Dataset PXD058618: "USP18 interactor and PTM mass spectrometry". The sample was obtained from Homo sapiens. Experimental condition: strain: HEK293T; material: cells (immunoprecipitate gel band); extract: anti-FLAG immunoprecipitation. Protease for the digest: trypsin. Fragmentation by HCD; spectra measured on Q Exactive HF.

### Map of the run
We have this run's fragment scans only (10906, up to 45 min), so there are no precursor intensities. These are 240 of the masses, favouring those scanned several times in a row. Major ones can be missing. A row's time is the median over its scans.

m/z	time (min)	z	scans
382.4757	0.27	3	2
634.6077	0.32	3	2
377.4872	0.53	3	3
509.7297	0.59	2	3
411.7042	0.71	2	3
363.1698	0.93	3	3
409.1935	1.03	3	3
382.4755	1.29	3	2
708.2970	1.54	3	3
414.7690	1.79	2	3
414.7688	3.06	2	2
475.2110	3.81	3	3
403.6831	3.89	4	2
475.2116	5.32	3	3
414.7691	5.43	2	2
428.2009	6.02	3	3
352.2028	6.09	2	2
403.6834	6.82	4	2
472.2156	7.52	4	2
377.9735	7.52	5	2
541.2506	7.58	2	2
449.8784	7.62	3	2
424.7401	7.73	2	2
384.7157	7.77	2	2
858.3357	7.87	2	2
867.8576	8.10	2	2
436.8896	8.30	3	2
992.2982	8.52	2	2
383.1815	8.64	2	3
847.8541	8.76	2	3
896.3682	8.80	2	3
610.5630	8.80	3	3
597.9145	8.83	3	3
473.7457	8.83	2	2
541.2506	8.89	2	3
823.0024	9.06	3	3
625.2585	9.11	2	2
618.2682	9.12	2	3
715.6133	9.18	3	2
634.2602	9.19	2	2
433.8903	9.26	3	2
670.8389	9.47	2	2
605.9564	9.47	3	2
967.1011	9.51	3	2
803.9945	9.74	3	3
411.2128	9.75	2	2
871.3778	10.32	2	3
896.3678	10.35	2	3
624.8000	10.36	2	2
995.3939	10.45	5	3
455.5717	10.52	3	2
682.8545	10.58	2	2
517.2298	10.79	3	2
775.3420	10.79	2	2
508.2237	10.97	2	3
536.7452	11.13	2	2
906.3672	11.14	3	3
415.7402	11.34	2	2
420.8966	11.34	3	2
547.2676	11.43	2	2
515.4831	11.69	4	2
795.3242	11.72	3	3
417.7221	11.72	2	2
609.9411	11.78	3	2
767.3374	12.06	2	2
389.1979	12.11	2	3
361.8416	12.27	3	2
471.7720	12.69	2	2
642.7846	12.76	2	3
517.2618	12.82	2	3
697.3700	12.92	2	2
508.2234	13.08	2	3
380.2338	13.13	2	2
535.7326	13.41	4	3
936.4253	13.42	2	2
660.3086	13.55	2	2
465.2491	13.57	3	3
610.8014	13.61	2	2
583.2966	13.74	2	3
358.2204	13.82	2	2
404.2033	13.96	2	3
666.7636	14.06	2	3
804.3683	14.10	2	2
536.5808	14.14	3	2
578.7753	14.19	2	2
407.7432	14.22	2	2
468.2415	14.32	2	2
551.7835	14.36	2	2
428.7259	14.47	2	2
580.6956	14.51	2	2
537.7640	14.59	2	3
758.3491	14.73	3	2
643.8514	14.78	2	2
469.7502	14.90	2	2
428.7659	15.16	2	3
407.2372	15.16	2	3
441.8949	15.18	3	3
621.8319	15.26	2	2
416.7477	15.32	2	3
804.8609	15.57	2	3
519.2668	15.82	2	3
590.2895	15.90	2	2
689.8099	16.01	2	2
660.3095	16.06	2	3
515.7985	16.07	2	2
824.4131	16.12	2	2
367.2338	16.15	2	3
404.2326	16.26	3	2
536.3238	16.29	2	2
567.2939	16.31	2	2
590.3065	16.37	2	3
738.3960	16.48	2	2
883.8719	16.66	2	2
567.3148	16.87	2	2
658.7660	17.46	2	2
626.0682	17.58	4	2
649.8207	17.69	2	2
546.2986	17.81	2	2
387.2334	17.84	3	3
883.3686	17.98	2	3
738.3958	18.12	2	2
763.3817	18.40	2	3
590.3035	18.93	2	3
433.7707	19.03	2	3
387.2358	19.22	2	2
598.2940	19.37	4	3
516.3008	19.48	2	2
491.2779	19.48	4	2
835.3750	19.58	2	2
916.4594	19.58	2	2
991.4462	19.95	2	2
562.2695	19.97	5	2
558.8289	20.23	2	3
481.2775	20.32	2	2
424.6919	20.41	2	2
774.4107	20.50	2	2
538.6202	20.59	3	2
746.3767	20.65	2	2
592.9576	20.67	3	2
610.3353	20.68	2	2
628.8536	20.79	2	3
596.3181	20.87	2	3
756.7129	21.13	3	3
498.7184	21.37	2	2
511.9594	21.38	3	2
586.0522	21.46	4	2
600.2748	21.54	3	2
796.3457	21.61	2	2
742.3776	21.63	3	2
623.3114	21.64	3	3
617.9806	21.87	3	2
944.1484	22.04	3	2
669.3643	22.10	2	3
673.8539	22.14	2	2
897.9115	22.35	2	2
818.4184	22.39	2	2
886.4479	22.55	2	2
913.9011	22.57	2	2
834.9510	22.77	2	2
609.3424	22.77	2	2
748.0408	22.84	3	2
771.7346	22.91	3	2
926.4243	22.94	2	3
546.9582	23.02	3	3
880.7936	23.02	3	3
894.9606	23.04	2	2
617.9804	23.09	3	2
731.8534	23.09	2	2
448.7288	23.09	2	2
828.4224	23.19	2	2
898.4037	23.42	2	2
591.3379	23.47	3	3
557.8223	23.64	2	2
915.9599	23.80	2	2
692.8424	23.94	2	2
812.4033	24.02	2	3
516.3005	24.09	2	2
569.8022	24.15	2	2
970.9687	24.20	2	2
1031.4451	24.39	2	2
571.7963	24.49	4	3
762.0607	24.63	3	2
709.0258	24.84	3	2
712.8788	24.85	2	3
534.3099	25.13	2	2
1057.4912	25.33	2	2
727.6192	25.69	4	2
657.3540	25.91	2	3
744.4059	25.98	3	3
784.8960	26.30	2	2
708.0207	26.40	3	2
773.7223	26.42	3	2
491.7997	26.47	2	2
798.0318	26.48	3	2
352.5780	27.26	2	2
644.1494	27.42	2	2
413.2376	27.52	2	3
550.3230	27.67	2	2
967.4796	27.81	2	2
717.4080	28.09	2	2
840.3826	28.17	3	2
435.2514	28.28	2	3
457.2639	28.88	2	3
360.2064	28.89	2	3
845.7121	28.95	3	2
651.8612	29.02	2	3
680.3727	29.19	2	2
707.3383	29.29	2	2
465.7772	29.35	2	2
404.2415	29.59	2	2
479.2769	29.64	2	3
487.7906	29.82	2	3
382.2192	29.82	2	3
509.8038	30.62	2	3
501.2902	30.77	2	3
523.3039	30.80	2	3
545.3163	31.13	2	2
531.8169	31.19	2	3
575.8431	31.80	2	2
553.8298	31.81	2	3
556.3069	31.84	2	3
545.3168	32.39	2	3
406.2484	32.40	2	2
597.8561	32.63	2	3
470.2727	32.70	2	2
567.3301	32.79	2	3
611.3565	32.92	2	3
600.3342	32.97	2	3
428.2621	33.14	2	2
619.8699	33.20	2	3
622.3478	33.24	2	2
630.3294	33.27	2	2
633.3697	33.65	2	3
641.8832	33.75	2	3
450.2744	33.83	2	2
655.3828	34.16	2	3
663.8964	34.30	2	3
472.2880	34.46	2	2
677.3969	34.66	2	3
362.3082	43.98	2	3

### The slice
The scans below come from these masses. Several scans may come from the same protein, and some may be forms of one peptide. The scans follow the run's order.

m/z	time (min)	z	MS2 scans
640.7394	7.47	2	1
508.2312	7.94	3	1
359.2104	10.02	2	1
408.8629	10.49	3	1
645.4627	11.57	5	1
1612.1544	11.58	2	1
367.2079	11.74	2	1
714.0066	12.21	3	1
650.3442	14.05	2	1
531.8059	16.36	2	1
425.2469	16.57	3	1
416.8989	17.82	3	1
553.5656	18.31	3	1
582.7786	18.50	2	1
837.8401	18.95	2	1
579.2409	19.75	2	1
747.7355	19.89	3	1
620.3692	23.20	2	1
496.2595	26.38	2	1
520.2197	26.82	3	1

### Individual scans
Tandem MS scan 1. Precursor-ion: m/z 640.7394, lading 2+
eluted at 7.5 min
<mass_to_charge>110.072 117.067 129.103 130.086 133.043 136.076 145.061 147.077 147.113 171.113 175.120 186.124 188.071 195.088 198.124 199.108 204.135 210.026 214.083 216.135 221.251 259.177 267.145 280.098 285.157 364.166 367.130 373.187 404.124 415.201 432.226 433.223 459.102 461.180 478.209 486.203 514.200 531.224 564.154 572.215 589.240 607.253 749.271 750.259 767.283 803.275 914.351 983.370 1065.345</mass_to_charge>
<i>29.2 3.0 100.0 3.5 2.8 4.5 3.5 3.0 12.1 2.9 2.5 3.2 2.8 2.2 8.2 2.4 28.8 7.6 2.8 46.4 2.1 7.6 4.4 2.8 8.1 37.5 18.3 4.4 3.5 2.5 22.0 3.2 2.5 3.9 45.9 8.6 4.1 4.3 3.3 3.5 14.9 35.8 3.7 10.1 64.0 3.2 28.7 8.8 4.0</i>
Explained peaks: [(147.113, "y1 +K"), (204.135, "y2 +G"), (364.166, "y3 +C(cam)"), (478.209, "y4 +N"), (607.253, "y5 +E"), (767.283, "y6 +C(cam)"), (914.351, "y7 +F"), (1065.345, "y8 +C(triox)"), (216.135, "b2 +SK"), (367.130, "b3 +C(triox)"), (514.200, "b4 +F"), (803.275, "b6 +C(cam)E"), (129.103, "y1-18"), (130.086, "y1-17"), (186.124, "y2-18"), (461.180, "y4-17"), (589.240, "y5-18"), (749.271, "y6-18"), (750.259, "y6-17"), (198.124, "b2-18"), (199.108, "b2-17"), (486.203, "a4"), (280.098, "internal-KC(triox)"), (404.124, "internal-C(cam)EN"), (459.102, "internal-C(triox)FC(cam)"), (564.154, "internal-C(cam)ENC(cam)"), (133.043, "C(cam) immonium")]
Assignment: SKC(triox)FC(cam)ENC(cam)GK (90%)
Source protein: Ubl carboxyl-terminal hydrolase 18 (USP18, Q9UMW8)

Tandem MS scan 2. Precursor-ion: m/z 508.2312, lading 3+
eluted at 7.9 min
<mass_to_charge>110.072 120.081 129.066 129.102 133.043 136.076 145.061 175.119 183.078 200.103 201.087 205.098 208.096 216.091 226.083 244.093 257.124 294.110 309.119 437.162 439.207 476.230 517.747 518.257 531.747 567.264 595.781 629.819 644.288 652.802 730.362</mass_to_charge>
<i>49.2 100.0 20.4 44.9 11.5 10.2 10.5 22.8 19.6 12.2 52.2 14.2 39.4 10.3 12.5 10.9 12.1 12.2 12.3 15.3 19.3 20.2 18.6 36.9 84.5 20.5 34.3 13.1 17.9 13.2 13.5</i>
Explained peaks: [(205.098, "b2 +FG"), (439.207, "b9(2+)"), (531.747, "b11(2+) +GQ"), (567.264, "b12(2+) +A"), (595.781, "b13(2+) +G"), (652.802, "b14(2+) +N"), (201.087, "y2-18"), (644.288, "b14-17(2+)"), (129.066, "internal-GA"), (200.103, "internal-QA"), (226.083, "internal-NE-18"), (244.093, "internal-NE"), (257.124, "internal-QGA"), (110.072, "H immonium"), (120.081, "F immonium")]
Assignment: FGQGAHHAAGQAGNEA (75%)
Source protein: Suprabasin (SBSN, Q6UWP8), if the peptide is right

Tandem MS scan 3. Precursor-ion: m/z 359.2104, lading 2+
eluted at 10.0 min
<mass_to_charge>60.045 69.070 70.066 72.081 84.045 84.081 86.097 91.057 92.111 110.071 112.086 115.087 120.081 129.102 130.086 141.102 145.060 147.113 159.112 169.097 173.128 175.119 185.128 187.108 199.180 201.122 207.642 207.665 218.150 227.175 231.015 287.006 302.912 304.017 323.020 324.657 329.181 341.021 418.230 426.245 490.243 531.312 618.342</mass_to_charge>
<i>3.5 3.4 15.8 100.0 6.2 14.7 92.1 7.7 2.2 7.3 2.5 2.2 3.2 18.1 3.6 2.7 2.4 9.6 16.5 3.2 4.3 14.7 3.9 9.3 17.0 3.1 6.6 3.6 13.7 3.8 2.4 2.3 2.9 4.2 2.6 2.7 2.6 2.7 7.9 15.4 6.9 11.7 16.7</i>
Explained peaks: [(147.113, "y1 +K"), (218.150, "y2 +A"), (418.230, "y4 +AE"), (531.312, "y5 +L"), (618.342, "y6 +S"), (187.108, "b2 +VS"), (129.102, "y1-18"), (130.086, "y1-17"), (201.122, "y2-17"), (329.181, "y3-18"), (169.097, "b2-18"), (159.112, "a2"), (185.128, "internal-LA"), (60.045, "S immonium"), (72.081, "V immonium"), (84.045, "E-18 immonium"), (84.081, "K-17 immonium"), (86.097, "L/I immonium")]
Assignment: VSLAEAK (95%)
Source protein: Divergent protein kinase domain 1B (DIPK1B, Q5VUD6)

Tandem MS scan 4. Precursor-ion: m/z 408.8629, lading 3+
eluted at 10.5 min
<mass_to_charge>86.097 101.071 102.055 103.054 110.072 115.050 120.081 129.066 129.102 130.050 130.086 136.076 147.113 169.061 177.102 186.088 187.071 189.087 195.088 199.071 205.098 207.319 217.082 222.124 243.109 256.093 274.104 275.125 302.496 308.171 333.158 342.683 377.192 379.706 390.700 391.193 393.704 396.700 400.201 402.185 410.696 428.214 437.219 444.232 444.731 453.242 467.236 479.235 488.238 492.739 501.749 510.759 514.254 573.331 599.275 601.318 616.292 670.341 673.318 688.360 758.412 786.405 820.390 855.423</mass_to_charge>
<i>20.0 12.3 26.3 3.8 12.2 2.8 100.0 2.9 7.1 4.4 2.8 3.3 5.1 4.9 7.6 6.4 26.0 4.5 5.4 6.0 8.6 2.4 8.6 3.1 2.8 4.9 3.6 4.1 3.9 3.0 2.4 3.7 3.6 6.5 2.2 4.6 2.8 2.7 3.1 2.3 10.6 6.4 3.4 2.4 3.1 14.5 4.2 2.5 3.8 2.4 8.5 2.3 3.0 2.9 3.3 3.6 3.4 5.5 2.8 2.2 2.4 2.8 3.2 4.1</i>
Explained peaks: [(599.275, "y6"), (205.098, "b2 +FG"), (333.158, "b3 +Q"), (820.390, "b8"), (410.696, "b8(2+)"), (467.236, "b9(2+) +L"), (510.759, "b10(2+) +S"), (187.071, "y2-18"), (274.104, "y3-18"), (402.185, "b8-17(2+)"), (501.749, "b10-18(2+)"), (177.102, "a2"), (186.088, "internal-GQ"), (189.087, "internal-SE-28"), (195.088, "internal-HG"), (199.071, "internal-SE-18"), (217.082, "internal-SE"), (243.109, "internal-GQG"), (275.125, "internal-HH"), (308.171, "internal-HGL"), (86.097, "L/I immonium"), (101.071, "Q immonium"), (102.055, "E immonium"), (110.072, "H immonium"), (120.081, "F immonium")]
Assignment: FGQGVHHGLSEG (98%)
Source protein: Suprabasin (SBSN, Q6UWP8)

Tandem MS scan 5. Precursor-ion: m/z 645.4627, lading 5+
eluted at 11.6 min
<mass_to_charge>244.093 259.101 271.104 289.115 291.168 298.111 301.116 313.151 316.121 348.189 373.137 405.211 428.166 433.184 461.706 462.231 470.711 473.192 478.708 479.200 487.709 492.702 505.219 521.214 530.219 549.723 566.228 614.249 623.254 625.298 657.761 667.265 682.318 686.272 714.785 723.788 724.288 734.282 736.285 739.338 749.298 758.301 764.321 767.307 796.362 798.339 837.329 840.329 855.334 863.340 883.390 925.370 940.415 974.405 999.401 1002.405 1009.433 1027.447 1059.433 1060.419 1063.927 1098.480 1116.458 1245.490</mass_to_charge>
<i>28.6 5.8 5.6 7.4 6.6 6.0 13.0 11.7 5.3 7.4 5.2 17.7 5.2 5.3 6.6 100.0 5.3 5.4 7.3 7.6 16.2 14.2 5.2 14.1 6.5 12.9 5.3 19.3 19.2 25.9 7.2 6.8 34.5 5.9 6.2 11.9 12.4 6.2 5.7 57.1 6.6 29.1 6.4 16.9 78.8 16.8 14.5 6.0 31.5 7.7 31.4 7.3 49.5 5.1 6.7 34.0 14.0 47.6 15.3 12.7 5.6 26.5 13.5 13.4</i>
Explained peaks: [(291.168, "y3 +SGK"), (348.189, "y4 +G"), (405.211, "y5 +G"), (462.231, "y6 +G"), (625.298, "y7 +Y"), (313.151, "y7(2+)"), (682.318, "y8 +G"), (739.338, "y9 +G"), (796.362, "y10 +G"), (883.390, "y11 +S"), (940.415, "y12 +G"), (470.711, "y12(2+)"), (1027.447, "y13 +S"), (1098.480, "y14 +A"), (764.321, "y19(2+)"), (259.101, "b4"), (316.121, "b5 +G"), (855.334, "b12"), (428.166, "b12(2+)"), (1002.405, "b13 +F"), (1059.433, "b14 +G"), (530.219, "b14(2+)"), (1116.458, "b15 +G"), (1245.490, "b16 +E"), (623.254, "b16(2+)"), (723.788, "b19(2+) +SGG"), (767.307, "b20(2+) +S"), (461.706, "y12-18(2+)"), (1009.433, "y13-18"), (505.219, "y13-18(2+)"), (298.111, "b5-18"), (837.329, "b12-18"), (492.702, "b13-18(2+)"), (521.214, "b14-18(2+)"), (549.723, "b15-18(2+)"), (614.249, "b16-18(2+)"), (657.761, "b17-18(2+)"), (686.272, "b18-18(2+)"), (714.785, "b19-18(2+)"), (758.301, "b20-18(2+)"), (925.370, "b24-18(2+)"), (974.405, "a13"), (244.093, "internal-GGE"), (289.115, "internal-SGGS"), (301.116, "internal-GGGE"), (373.137, "internal-GGEE"), (724.288, "b19(2+) isotope")]
Assignment: GGSGGSHGGGSGFGGESGGSYGGGEEASGSGGGYGGGSGK (99%)
Source protein: Keratin, type I cytoskeletal 9 (KRT9, P35527) (or a close relative), a common contaminant

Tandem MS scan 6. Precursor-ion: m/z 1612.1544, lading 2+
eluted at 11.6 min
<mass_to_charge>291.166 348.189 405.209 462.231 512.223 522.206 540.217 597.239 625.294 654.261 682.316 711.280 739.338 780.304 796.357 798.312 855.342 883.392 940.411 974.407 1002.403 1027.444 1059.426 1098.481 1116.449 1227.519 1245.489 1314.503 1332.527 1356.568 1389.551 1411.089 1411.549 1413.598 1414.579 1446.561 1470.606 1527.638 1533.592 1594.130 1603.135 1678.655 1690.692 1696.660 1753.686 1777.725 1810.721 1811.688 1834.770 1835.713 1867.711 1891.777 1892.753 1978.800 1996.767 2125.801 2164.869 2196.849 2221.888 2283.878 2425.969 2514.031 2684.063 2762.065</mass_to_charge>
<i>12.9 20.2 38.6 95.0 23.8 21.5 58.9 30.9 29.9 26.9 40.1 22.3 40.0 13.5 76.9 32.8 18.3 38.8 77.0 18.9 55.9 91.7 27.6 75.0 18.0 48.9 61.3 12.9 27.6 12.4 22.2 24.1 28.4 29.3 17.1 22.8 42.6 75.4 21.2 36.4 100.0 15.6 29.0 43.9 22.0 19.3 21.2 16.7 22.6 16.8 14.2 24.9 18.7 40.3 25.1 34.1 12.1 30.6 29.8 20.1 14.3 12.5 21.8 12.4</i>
The same neutral mass as scan 5, at another charge and at about the same time. Recurring here: that scan's y7, y8, y9, y10, y11, y12, y13 and y14.
Explained peaks: [(291.166, "y3 +SGK"), (348.189, "y4 +G"), (405.209, "y5 +G"), (462.231, "y6 +G"), (625.294, "y7 +Y"), (682.316, "y8 +G"), (739.338, "y9 +G"), (796.357, "y10 +G"), (883.392, "y11 +S"), (940.411, "y12 +G"), (1027.444, "y13 +S"), (1098.481, "y14 +A"), (1227.519, "y15 +E"), (1356.568, "y16 +E"), (1413.598, "y17 +G"), (1470.606, "y18 +G"), (1527.638, "y19 +G"), (1690.692, "y20 +Y"), (1777.725, "y21 +S"), (1891.777, "y23 +GG"), (1978.800, "y24 +S"), (2164.869, "y26 +GE"), (2221.888, "y27 +G"), (2425.969, "y29 +GF"), (2684.063, "y33"), (540.217, "b7"), (597.239, "b8 +G"), (654.261, "b9 +G"), (711.280, "b10 +G"), (798.312, "b11 +S"), (855.342, "b12 +G"), (1002.403, "b13 +F"), (1059.426, "b14 +G"), (1116.449, "b15 +G"), (1245.489, "b16 +E"), (1332.527, "b17 +S"), (1389.551, "b18 +G"), (1446.561, "b19 +G"), (1533.592, "b20 +S"), (1696.660, "b21 +Y"), (1753.686, "b22 +G"), (1810.721, "b23 +G"), (1867.711, "b24 +G"), (1996.767, "b25 +E"), (2125.801, "b26 +E"), (2196.849, "b27 +A"), (2283.878, "b28 +S"), (2762.065, "b34"), (522.206, "b7-18"), (780.304, "b11-18"), (1314.503, "b17-18"), (1678.655, "b21-18"), (512.223, "a7"), (974.407, "a13"), (1603.135, "p-18(2+)")]
Assignment: GGSGGSHGGGSGFGGESGGSYGGGEEASGSGGGYGGGSGK (90%)
Source protein: Keratin, type I cytoskeletal 9 (KRT9, P35527) (or a close relative), a common contaminant

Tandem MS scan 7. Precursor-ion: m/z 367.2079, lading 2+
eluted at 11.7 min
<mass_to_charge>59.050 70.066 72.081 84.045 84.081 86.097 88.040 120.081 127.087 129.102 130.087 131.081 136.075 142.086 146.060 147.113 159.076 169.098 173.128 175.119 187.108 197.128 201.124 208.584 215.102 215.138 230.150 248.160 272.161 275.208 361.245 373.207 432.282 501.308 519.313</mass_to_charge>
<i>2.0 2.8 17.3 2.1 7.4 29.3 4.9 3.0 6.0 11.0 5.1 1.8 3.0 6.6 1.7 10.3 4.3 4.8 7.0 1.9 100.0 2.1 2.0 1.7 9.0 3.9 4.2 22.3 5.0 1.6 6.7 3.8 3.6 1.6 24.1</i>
Explained peaks: [(147.113, "y1 +K"), (248.160, "y2 +T"), (361.245, "y3 +L"), (432.282, "y4 +A"), (519.313, "y5 +S"), (215.102, "b2 +DV"), (129.102, "y1-18"), (130.087, "y1-17"), (230.150, "y2-18"), (501.308, "y5-18"), (88.040, "a1"), (187.108, "a2"), (131.081, "internal-SA-28"), (159.076, "internal-SA"), (197.128, "internal-LT-18"), (215.138, "internal-LT"), (272.161, "internal-SAL"), (373.207, "internal-SALT"), (72.081, "V immonium"), (84.081, "K-17 immonium"), (86.097, "L/I immonium")]
Assignment: DVSALTK (98%)
Source protein: RNA-binding protein PNO1 (PNO1, Q9NRX1)

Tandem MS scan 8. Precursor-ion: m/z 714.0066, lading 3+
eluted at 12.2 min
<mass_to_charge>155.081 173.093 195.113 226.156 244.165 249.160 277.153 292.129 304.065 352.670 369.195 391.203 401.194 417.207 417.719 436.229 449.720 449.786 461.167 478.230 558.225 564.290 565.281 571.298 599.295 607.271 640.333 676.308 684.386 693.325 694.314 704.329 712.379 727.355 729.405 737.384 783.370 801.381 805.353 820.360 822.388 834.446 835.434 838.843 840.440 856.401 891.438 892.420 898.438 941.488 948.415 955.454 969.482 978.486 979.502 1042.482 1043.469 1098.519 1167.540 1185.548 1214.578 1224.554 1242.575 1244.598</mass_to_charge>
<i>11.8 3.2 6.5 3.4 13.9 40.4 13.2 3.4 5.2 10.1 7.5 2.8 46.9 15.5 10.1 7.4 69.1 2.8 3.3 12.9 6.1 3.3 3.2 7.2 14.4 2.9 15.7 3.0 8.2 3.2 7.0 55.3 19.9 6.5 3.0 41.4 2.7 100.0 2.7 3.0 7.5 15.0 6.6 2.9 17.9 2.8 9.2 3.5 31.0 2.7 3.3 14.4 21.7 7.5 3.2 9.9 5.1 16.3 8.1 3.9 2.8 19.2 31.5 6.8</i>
Explained peaks: [(244.165, "y2 +PK"), (391.203, "y3 +M(ox)"), (478.230, "y4 +S"), (607.271, "y5 +E"), (704.329, "y6 +P"), (352.670, "y6(2+)"), (801.381, "y7 +P"), (401.194, "y7(2+)"), (898.438, "y8 +P"), (449.720, "y8(2+)"), (955.454, "y9 +G"), (1042.482, "y10 +S"), (676.308, "y18(3+)"), (277.153, "b2 +LY"), (599.295, "b5 +QGH"), (712.379, "b6 +L"), (840.440, "b7 +Q"), (969.482, "b8 +E"), (1098.519, "b9 +E"), (1185.548, "b10 +S"), (1242.575, "b11 +G"), (226.156, "y2-18"), (640.333, "y6-64"), (737.384, "y7-64"), (783.370, "y7-18"), (369.195, "y7-64(2+)"), (417.719, "y8-64(2+)"), (978.486, "y10-64"), (1167.540, "b10-18"), (1224.554, "b11-18"), (249.160, "a2"), (571.298, "a5"), (684.386, "a6"), (941.488, "a8"), (1214.578, "a11"), (155.081, "internal-GP"), (195.113, "internal-PP"), (292.129, "internal-YQ"), (436.229, "internal-QGHL"), (461.167, "internal-PESM(ox)"), (558.225, "internal-PPESM(ox)")]
Assignment: LYQGHLQEESGPPPESM(ox)PK (99%)
Source protein: Small ribosomal subunit protein mS40 (MRPS18B, Q9Y676)

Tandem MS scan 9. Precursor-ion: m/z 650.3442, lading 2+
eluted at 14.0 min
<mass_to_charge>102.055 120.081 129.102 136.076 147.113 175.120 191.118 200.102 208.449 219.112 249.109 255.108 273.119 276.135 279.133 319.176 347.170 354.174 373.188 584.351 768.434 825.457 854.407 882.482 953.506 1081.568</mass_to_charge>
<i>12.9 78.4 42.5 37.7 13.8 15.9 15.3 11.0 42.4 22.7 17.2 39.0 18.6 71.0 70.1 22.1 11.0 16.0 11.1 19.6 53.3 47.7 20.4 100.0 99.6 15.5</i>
Explained peaks: [(175.120, "y1 +R"), (584.351, "y6"), (768.434, "y8 +PS"), (825.457, "y9 +G"), (882.482, "y10 +G"), (953.506, "y11 +A"), (1081.568, "y13 +GA"), (219.112, "b2 +FA"), (276.135, "b3 +G"), (347.170, "b4 +A"), (191.118, "a2"), (319.176, "a4"), (200.102, "internal-AGA"), (120.081, "F immonium")]
Assignment: FAGAAGGPSPVAAAR (99%)
Source protein: Prostaglandin E synthase 2 (PTGES2, Q9H7Z7)

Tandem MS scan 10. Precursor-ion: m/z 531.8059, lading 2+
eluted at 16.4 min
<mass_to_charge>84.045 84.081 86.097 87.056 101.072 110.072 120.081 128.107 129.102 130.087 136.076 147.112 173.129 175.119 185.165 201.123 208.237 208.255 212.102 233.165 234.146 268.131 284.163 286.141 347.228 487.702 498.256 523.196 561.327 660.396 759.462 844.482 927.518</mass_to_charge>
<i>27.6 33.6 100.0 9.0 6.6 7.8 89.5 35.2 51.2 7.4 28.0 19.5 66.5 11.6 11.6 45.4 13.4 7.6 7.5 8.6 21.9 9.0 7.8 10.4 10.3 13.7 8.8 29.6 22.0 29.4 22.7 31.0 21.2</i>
Explained peaks: no ion series assigned
Assignment: not identified

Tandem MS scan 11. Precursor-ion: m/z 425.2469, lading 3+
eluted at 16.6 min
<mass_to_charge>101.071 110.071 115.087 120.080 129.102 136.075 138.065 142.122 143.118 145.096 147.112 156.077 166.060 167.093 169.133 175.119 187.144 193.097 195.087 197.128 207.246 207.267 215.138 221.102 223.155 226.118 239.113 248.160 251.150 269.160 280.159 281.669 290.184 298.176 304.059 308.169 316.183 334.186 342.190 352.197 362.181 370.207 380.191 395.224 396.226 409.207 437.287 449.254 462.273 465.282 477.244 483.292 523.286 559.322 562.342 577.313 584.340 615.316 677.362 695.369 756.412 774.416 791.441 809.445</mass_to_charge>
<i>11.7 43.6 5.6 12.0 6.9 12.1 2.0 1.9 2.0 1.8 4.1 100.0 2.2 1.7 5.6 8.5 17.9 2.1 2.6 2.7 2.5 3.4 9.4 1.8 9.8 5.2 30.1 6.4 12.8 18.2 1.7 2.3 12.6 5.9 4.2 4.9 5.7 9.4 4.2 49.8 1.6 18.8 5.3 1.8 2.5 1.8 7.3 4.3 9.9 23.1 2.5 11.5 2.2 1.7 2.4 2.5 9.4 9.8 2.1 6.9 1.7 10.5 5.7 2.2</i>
Explained peaks: [(156.077, "y1 +H"), (269.160, "y2 +I"), (370.207, "y3 +T"), (483.292, "y4 +L"), (584.340, "y5 +T"), (809.445, "y7 +PQ"), (215.138, "b2 +LT"), (352.197, "b3 +H"), (465.282, "b4 +L"), (562.342, "b5 +P"), (281.669, "b5(2+)"), (791.441, "b7 +QT"), (396.226, "b7(2+)"), (138.065, "y1-18"), (251.150, "y2-18"), (695.369, "y6-17"), (197.128, "b2-18"), (334.186, "b3-18"), (774.416, "b7-17"), (187.144, "a2"), (437.287, "a4"), (221.102, "internal-TH-18"), (226.118, "internal-PQ"), (239.113, "internal-TH"), (449.254, "internal-THLP"), (101.071, "Q immonium"), (110.071, "H immonium")]
Assignment: LTHLPQTLTIH (99%)
Source protein: Ubl carboxyl-terminal hydrolase 18 (USP18, Q9UMW8)

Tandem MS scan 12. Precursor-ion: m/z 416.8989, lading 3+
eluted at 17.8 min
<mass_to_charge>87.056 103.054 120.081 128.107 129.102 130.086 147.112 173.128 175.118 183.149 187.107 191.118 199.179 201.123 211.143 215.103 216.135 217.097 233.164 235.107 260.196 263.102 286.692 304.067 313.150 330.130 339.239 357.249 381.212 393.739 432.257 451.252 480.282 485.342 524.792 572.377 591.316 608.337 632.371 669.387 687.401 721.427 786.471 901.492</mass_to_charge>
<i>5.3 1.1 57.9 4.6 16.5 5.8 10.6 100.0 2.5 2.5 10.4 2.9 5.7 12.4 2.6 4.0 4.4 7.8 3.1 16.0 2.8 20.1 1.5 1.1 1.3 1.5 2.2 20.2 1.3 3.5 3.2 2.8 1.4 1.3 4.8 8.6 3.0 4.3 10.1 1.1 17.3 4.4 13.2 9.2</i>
Explained peaks: [(147.112, "y1 +K"), (260.196, "y2 +L"), (357.249, "y3 +P"), (485.342, "y4 +K"), (572.377, "y5 +S"), (286.692, "y5(2+)"), (687.401, "y6 +D"), (786.471, "y7 +V"), (393.739, "y7(2+)"), (901.492, "y8 +D"), (451.252, "y8(2+)"), (524.792, "y9(2+) +F"), (201.123, "b2 +SL"), (129.102, "y1-18"), (130.086, "y1-17"), (339.239, "y3-18"), (669.387, "y6-18"), (173.128, "a2"), (183.149, "internal-PL-28"), (187.107, "internal-DV-28"), (211.143, "internal-PL"), (215.103, "internal-DV"), (216.135, "internal-SK"), (235.107, "internal-FD-28"), (263.102, "internal-FD"), (330.130, "internal-DVD"), (120.081, "F immonium")]
Assignment: SLFDVDSKPLK (99%)
Source protein: Ubl carboxyl-terminal hydrolase 18 (USP18, Q9UMW8)

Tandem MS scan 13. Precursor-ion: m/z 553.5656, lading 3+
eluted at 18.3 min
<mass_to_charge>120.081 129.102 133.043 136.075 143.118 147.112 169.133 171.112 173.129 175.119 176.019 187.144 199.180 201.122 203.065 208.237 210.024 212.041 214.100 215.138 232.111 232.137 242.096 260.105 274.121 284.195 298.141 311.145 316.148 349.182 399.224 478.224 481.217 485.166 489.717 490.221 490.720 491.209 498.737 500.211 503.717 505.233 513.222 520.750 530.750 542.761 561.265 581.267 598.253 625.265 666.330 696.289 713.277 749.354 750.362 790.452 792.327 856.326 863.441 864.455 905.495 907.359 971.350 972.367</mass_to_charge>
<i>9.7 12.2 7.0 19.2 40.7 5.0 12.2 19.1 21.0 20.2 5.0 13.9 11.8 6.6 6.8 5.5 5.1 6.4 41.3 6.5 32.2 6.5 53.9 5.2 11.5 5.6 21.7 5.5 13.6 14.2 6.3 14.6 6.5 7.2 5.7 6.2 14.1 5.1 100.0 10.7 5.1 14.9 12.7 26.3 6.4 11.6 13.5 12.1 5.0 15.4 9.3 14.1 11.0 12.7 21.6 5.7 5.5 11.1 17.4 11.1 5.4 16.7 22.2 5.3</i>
Explained peaks: [(175.119, "y1 +R"), (349.182, "y3 +SS"), (478.224, "y4 +E"), (625.265, "y5 +M(ox)"), (696.289, "y6 +A"), (856.326, "y7 +C(cam)"), (971.350, "y8 +D"), (203.065, "b2 +DS"), (316.148, "b3 +L"), (561.265, "y5-64"), (792.327, "y7-64"), (907.359, "y8-64"), (298.141, "b3-18"), (133.043, "C(cam) immonium")]
Assignment: DSLIC(cam)VDC(cam)AM(ox)ESSR (99%)
Source protein: Ubl carboxyl-terminal hydrolase 18 (USP18, Q9UMW8)

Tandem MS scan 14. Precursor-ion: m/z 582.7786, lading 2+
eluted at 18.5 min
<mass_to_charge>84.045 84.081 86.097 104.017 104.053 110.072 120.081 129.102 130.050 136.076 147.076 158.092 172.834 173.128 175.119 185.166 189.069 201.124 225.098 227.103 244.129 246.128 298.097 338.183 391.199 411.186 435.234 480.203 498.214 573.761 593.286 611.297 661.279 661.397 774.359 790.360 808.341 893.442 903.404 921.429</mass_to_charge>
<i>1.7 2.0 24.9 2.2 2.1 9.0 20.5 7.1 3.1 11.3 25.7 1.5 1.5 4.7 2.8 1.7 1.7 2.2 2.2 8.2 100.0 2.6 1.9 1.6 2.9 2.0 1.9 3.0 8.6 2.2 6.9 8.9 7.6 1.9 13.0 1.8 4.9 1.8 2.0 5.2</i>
Explained peaks: [(147.076, "y1 +Q"), (244.129, "y2 +P"), (391.199, "y3 +F"), (411.186, "b3 +IC(cam)H"), (498.214, "b4 +S"), (611.297, "b5 +L"), (774.359, "b6 +Y"), (921.429, "b7 +F"), (130.050, "y1-17"), (227.103, "y2-17"), (480.203, "b4-18"), (593.286, "b5-18"), (246.128, "a2"), (173.128, "internal-SL-28"), (201.124, "internal-SL"), (225.098, "internal-HS"), (298.097, "internal-C(cam)H"), (338.183, "internal-HSL"), (84.045, "Q-17 immonium"), (86.097, "L/I immonium"), (110.072, "H immonium"), (120.081, "F immonium"), (136.076, "Y immonium")]
Assignment: IC(cam)HSLYFPQ (99%)
Source protein: Ubl carboxyl-terminal hydrolase 18 (USP18, Q9UMW8)

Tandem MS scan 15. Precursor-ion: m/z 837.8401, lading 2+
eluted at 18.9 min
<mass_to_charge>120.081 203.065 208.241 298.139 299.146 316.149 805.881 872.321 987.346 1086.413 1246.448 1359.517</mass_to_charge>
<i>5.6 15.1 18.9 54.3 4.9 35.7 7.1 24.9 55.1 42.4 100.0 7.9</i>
Explained peaks: [(872.321, "y7"), (987.346, "y8 +D"), (1086.413, "y9 +V"), (1246.448, "y10 +C(cam)"), (1359.517, "y11 +I"), (203.065, "b2 +DS"), (316.149, "b3 +L"), (298.139, "b3-18")]
Assignment: DSLIC(cam)VDC(cam)AM(diox)ESSR (35%)
Source protein: Ubl carboxyl-terminal hydrolase 18 (USP18, Q9UMW8), if the peptide is right

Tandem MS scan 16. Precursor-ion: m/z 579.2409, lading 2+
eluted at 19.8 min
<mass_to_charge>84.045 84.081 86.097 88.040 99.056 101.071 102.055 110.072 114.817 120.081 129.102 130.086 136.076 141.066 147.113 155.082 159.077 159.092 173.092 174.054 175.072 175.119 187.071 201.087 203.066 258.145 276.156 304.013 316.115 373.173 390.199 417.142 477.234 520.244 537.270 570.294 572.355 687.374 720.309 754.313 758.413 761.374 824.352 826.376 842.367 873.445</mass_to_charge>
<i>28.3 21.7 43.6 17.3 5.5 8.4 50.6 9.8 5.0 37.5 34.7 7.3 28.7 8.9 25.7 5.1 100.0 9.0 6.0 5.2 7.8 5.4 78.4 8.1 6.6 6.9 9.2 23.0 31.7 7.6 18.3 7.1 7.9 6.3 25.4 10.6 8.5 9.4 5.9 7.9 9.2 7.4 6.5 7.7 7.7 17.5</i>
Explained peaks: no ion series assigned
Assignment: no confident match

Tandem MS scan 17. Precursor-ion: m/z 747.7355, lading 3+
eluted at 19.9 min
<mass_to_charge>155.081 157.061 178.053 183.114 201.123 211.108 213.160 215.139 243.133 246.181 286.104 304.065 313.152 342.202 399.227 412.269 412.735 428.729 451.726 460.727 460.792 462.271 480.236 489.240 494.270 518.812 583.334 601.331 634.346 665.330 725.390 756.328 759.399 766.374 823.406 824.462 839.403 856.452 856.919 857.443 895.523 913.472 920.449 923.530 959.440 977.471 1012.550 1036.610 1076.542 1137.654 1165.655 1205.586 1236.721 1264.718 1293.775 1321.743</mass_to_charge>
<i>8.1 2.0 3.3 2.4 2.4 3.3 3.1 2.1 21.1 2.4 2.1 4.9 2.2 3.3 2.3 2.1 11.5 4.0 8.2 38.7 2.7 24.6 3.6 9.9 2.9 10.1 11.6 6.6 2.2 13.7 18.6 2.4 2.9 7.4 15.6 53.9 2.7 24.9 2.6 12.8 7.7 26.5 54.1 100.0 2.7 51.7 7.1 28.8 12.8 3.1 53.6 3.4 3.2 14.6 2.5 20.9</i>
Explained peaks: [(246.181, "y2 +VK"), (494.270, "y4 +M(ox)T"), (665.330, "y6 +GN"), (766.374, "y7 +T"), (823.406, "y8 +G"), (920.449, "y9 +P"), (460.727, "y9(2+)"), (977.471, "y10 +G"), (489.240, "y10(2+)"), (1076.542, "y11 +V"), (1205.586, "y12 +E"), (412.269, "b4"), (725.390, "b7 +PTD"), (824.462, "b8 +V"), (412.735, "b8(2+)"), (923.530, "b9 +V"), (462.271, "b9(2+)"), (1036.610, "b10 +L"), (518.812, "b10(2+)"), (1165.655, "b11 +E"), (583.334, "b11(2+)"), (1264.718, "b12 +V"), (1321.743, "b13 +G"), (601.331, "y6-64"), (759.399, "y8-64"), (856.452, "y9-64"), (428.729, "y9-64(2+)"), (451.726, "y9-18(2+)"), (913.472, "y10-64"), (480.236, "y10-18(2+)"), (155.081, "internal-GP"), (183.114, "internal-TV-18"), (201.123, "internal-TV"), (213.160, "internal-VL"), (215.139, "internal-LE-28"), (243.133, "internal-LE"), (313.152, "internal-GPGT"), (342.202, "internal-VLE"), (399.227, "internal-LEVG")]
Assignment: AALRPTDVVLEVGPGTGNM(ox)TVK (99%)
Source protein: Dimethyladenosine transferase (DIMT1, Q9UNQ2)

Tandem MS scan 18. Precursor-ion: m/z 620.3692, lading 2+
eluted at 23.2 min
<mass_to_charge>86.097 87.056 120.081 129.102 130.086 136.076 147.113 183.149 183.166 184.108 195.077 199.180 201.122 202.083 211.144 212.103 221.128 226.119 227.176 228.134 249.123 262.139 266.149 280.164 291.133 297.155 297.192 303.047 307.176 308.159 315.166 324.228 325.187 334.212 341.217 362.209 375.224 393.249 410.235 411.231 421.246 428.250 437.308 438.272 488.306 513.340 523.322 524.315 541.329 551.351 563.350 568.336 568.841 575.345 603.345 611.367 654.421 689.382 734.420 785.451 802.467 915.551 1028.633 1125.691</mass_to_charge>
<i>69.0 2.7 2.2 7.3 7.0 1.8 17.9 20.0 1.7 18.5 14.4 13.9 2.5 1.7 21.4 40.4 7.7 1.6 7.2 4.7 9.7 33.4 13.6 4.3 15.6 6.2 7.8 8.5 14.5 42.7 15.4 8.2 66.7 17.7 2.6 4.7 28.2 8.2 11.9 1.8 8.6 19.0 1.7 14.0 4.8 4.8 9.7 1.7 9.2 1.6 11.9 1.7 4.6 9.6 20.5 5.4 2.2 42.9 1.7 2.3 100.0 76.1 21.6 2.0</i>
Explained peaks: [(147.113, "y1 +K"), (262.139, "y2 +D"), (375.224, "y3 +I"), (488.306, "y4 +I"), (575.345, "y5 +S"), (689.382, "y6 +N"), (802.467, "y7 +I"), (915.551, "y8 +I"), (1028.633, "y9 +L"), (1125.691, "y10 +P"), (563.350, "y10(2+)"), (212.103, "b2 +NP"), (325.187, "b3 +L"), (438.272, "b4 +I"), (551.351, "b5 +I"), (129.102, "y1-18"), (130.086, "y1-17"), (195.077, "b2-17"), (307.176, "b3-18"), (308.159, "b3-17"), (421.246, "b4-17"), (734.420, "b7-18"), (87.056, "a1"), (184.108, "a2"), (297.192, "a3"), (611.367, "p-18(2+)"), (183.149, "internal-PL-28"), (199.180, "internal-LI-28"), (201.122, "internal-SI"), (202.083, "internal-NS"), (211.144, "internal-PL"), (227.176, "internal-LI"), (228.134, "internal-IN"), (297.155, "internal-INS-18"), (315.166, "internal-INS"), (324.228, "internal-PLI"), (341.217, "internal-IIN"), (428.250, "internal-IINS"), (86.097, "L/I immonium")]
Assignment: NPLIINSIIDK (99%)
Source protein: Dimethyladenosine transferase (DIMT1, Q9UNQ2)

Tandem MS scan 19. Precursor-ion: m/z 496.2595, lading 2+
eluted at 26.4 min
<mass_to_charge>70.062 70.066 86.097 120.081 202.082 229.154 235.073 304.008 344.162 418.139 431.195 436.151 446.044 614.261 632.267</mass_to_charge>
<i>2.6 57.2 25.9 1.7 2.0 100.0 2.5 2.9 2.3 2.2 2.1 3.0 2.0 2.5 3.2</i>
Explained peaks: [(229.154, "y2 +PL"), (202.082, "b2 +NS"), (436.151, "b4 +SM(ox)"), (418.139, "b4-18"), (632.267, "b6-18"), (235.073, "internal-SM(ox)"), (70.066, "P immonium"), (86.097, "L/I immonium")]
Assignment: NSSM(ox)LTLPL (65%)
Source protein: Ubl carboxyl-terminal hydrolase 18 (USP18, Q9UMW8), if the peptide is right

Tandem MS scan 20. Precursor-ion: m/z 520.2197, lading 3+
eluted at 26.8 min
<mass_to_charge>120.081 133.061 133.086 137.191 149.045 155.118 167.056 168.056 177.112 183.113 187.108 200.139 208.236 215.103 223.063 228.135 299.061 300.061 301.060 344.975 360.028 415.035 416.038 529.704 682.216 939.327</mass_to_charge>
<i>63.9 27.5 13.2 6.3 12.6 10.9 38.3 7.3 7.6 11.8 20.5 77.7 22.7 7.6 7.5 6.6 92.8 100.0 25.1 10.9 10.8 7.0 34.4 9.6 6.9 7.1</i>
Explained peaks: no ion series assigned
Assignment: not identified

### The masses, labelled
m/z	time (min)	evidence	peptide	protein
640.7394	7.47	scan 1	SKC(triox)FC(cam)ENC(cam)GK	USP18
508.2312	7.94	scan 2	FGQGAHHAAGQAGNEA (uncertain)	SBSN, if the peptide is right
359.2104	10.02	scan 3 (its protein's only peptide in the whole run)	VSLAEAK	DIPK1B (rests on one peptide)
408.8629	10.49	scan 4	FGQGVHHGLSEG	SBSN
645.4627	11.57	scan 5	GGSGGSHGGGSGFGGESGGSYGGGEEASGSGGGYGGGSGK	KRT9 (or a close relative), a contaminant
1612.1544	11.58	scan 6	GGSGGSHGGGSGFGGESGGSYGGGEEASGSGGGYGGGSGK	KRT9 (or a close relative), a contaminant
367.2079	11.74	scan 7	DVSALTK	PNO1
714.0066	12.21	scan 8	LYQGHLQEESGPPPESM(ox)PK	MRPS18B
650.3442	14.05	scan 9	FAGAAGGPSPVAAAR	PTGES2
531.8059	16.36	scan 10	unlabelled	-
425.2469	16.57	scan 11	LTHLPQTLTIH	USP18
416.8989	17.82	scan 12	SLFDVDSKPLK	USP18
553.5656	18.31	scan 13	DSLIC(cam)VDC(cam)AM(ox)ESSR	USP18
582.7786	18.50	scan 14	IC(cam)HSLYFPQ	USP18
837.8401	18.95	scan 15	DSLIC(cam)VDC(cam)AM(diox)ESSR (only a guess)	USP18, if the peptide is right
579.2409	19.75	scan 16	unlabelled	-
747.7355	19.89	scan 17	AALRPTDVVLEVGPGTGNM(ox)TVK	DIMT1
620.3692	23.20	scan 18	NPLIINSIIDK	DIMT1
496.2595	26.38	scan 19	NSSM(ox)LTLPL (uncertain)	USP18, if the peptide is right
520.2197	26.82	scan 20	unlabelled	-

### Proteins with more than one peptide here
- Scans 1, 11, 12, 13 and 14: 5 peptides of Ubl carboxyl-terminal hydrolase 18 (USP18, Q9UMW8). These scans cover residues 174-187, 197-207, 226-235, 245-255 and 269-277 of its 372 residues. Scans 15 and 19 may belong here too.
- Scans 17 and 18: 2 peptides of Dimethyladenosine transferase (DIMT1, Q9UNQ2). These scans cover residues 41-73 of its 313 residues.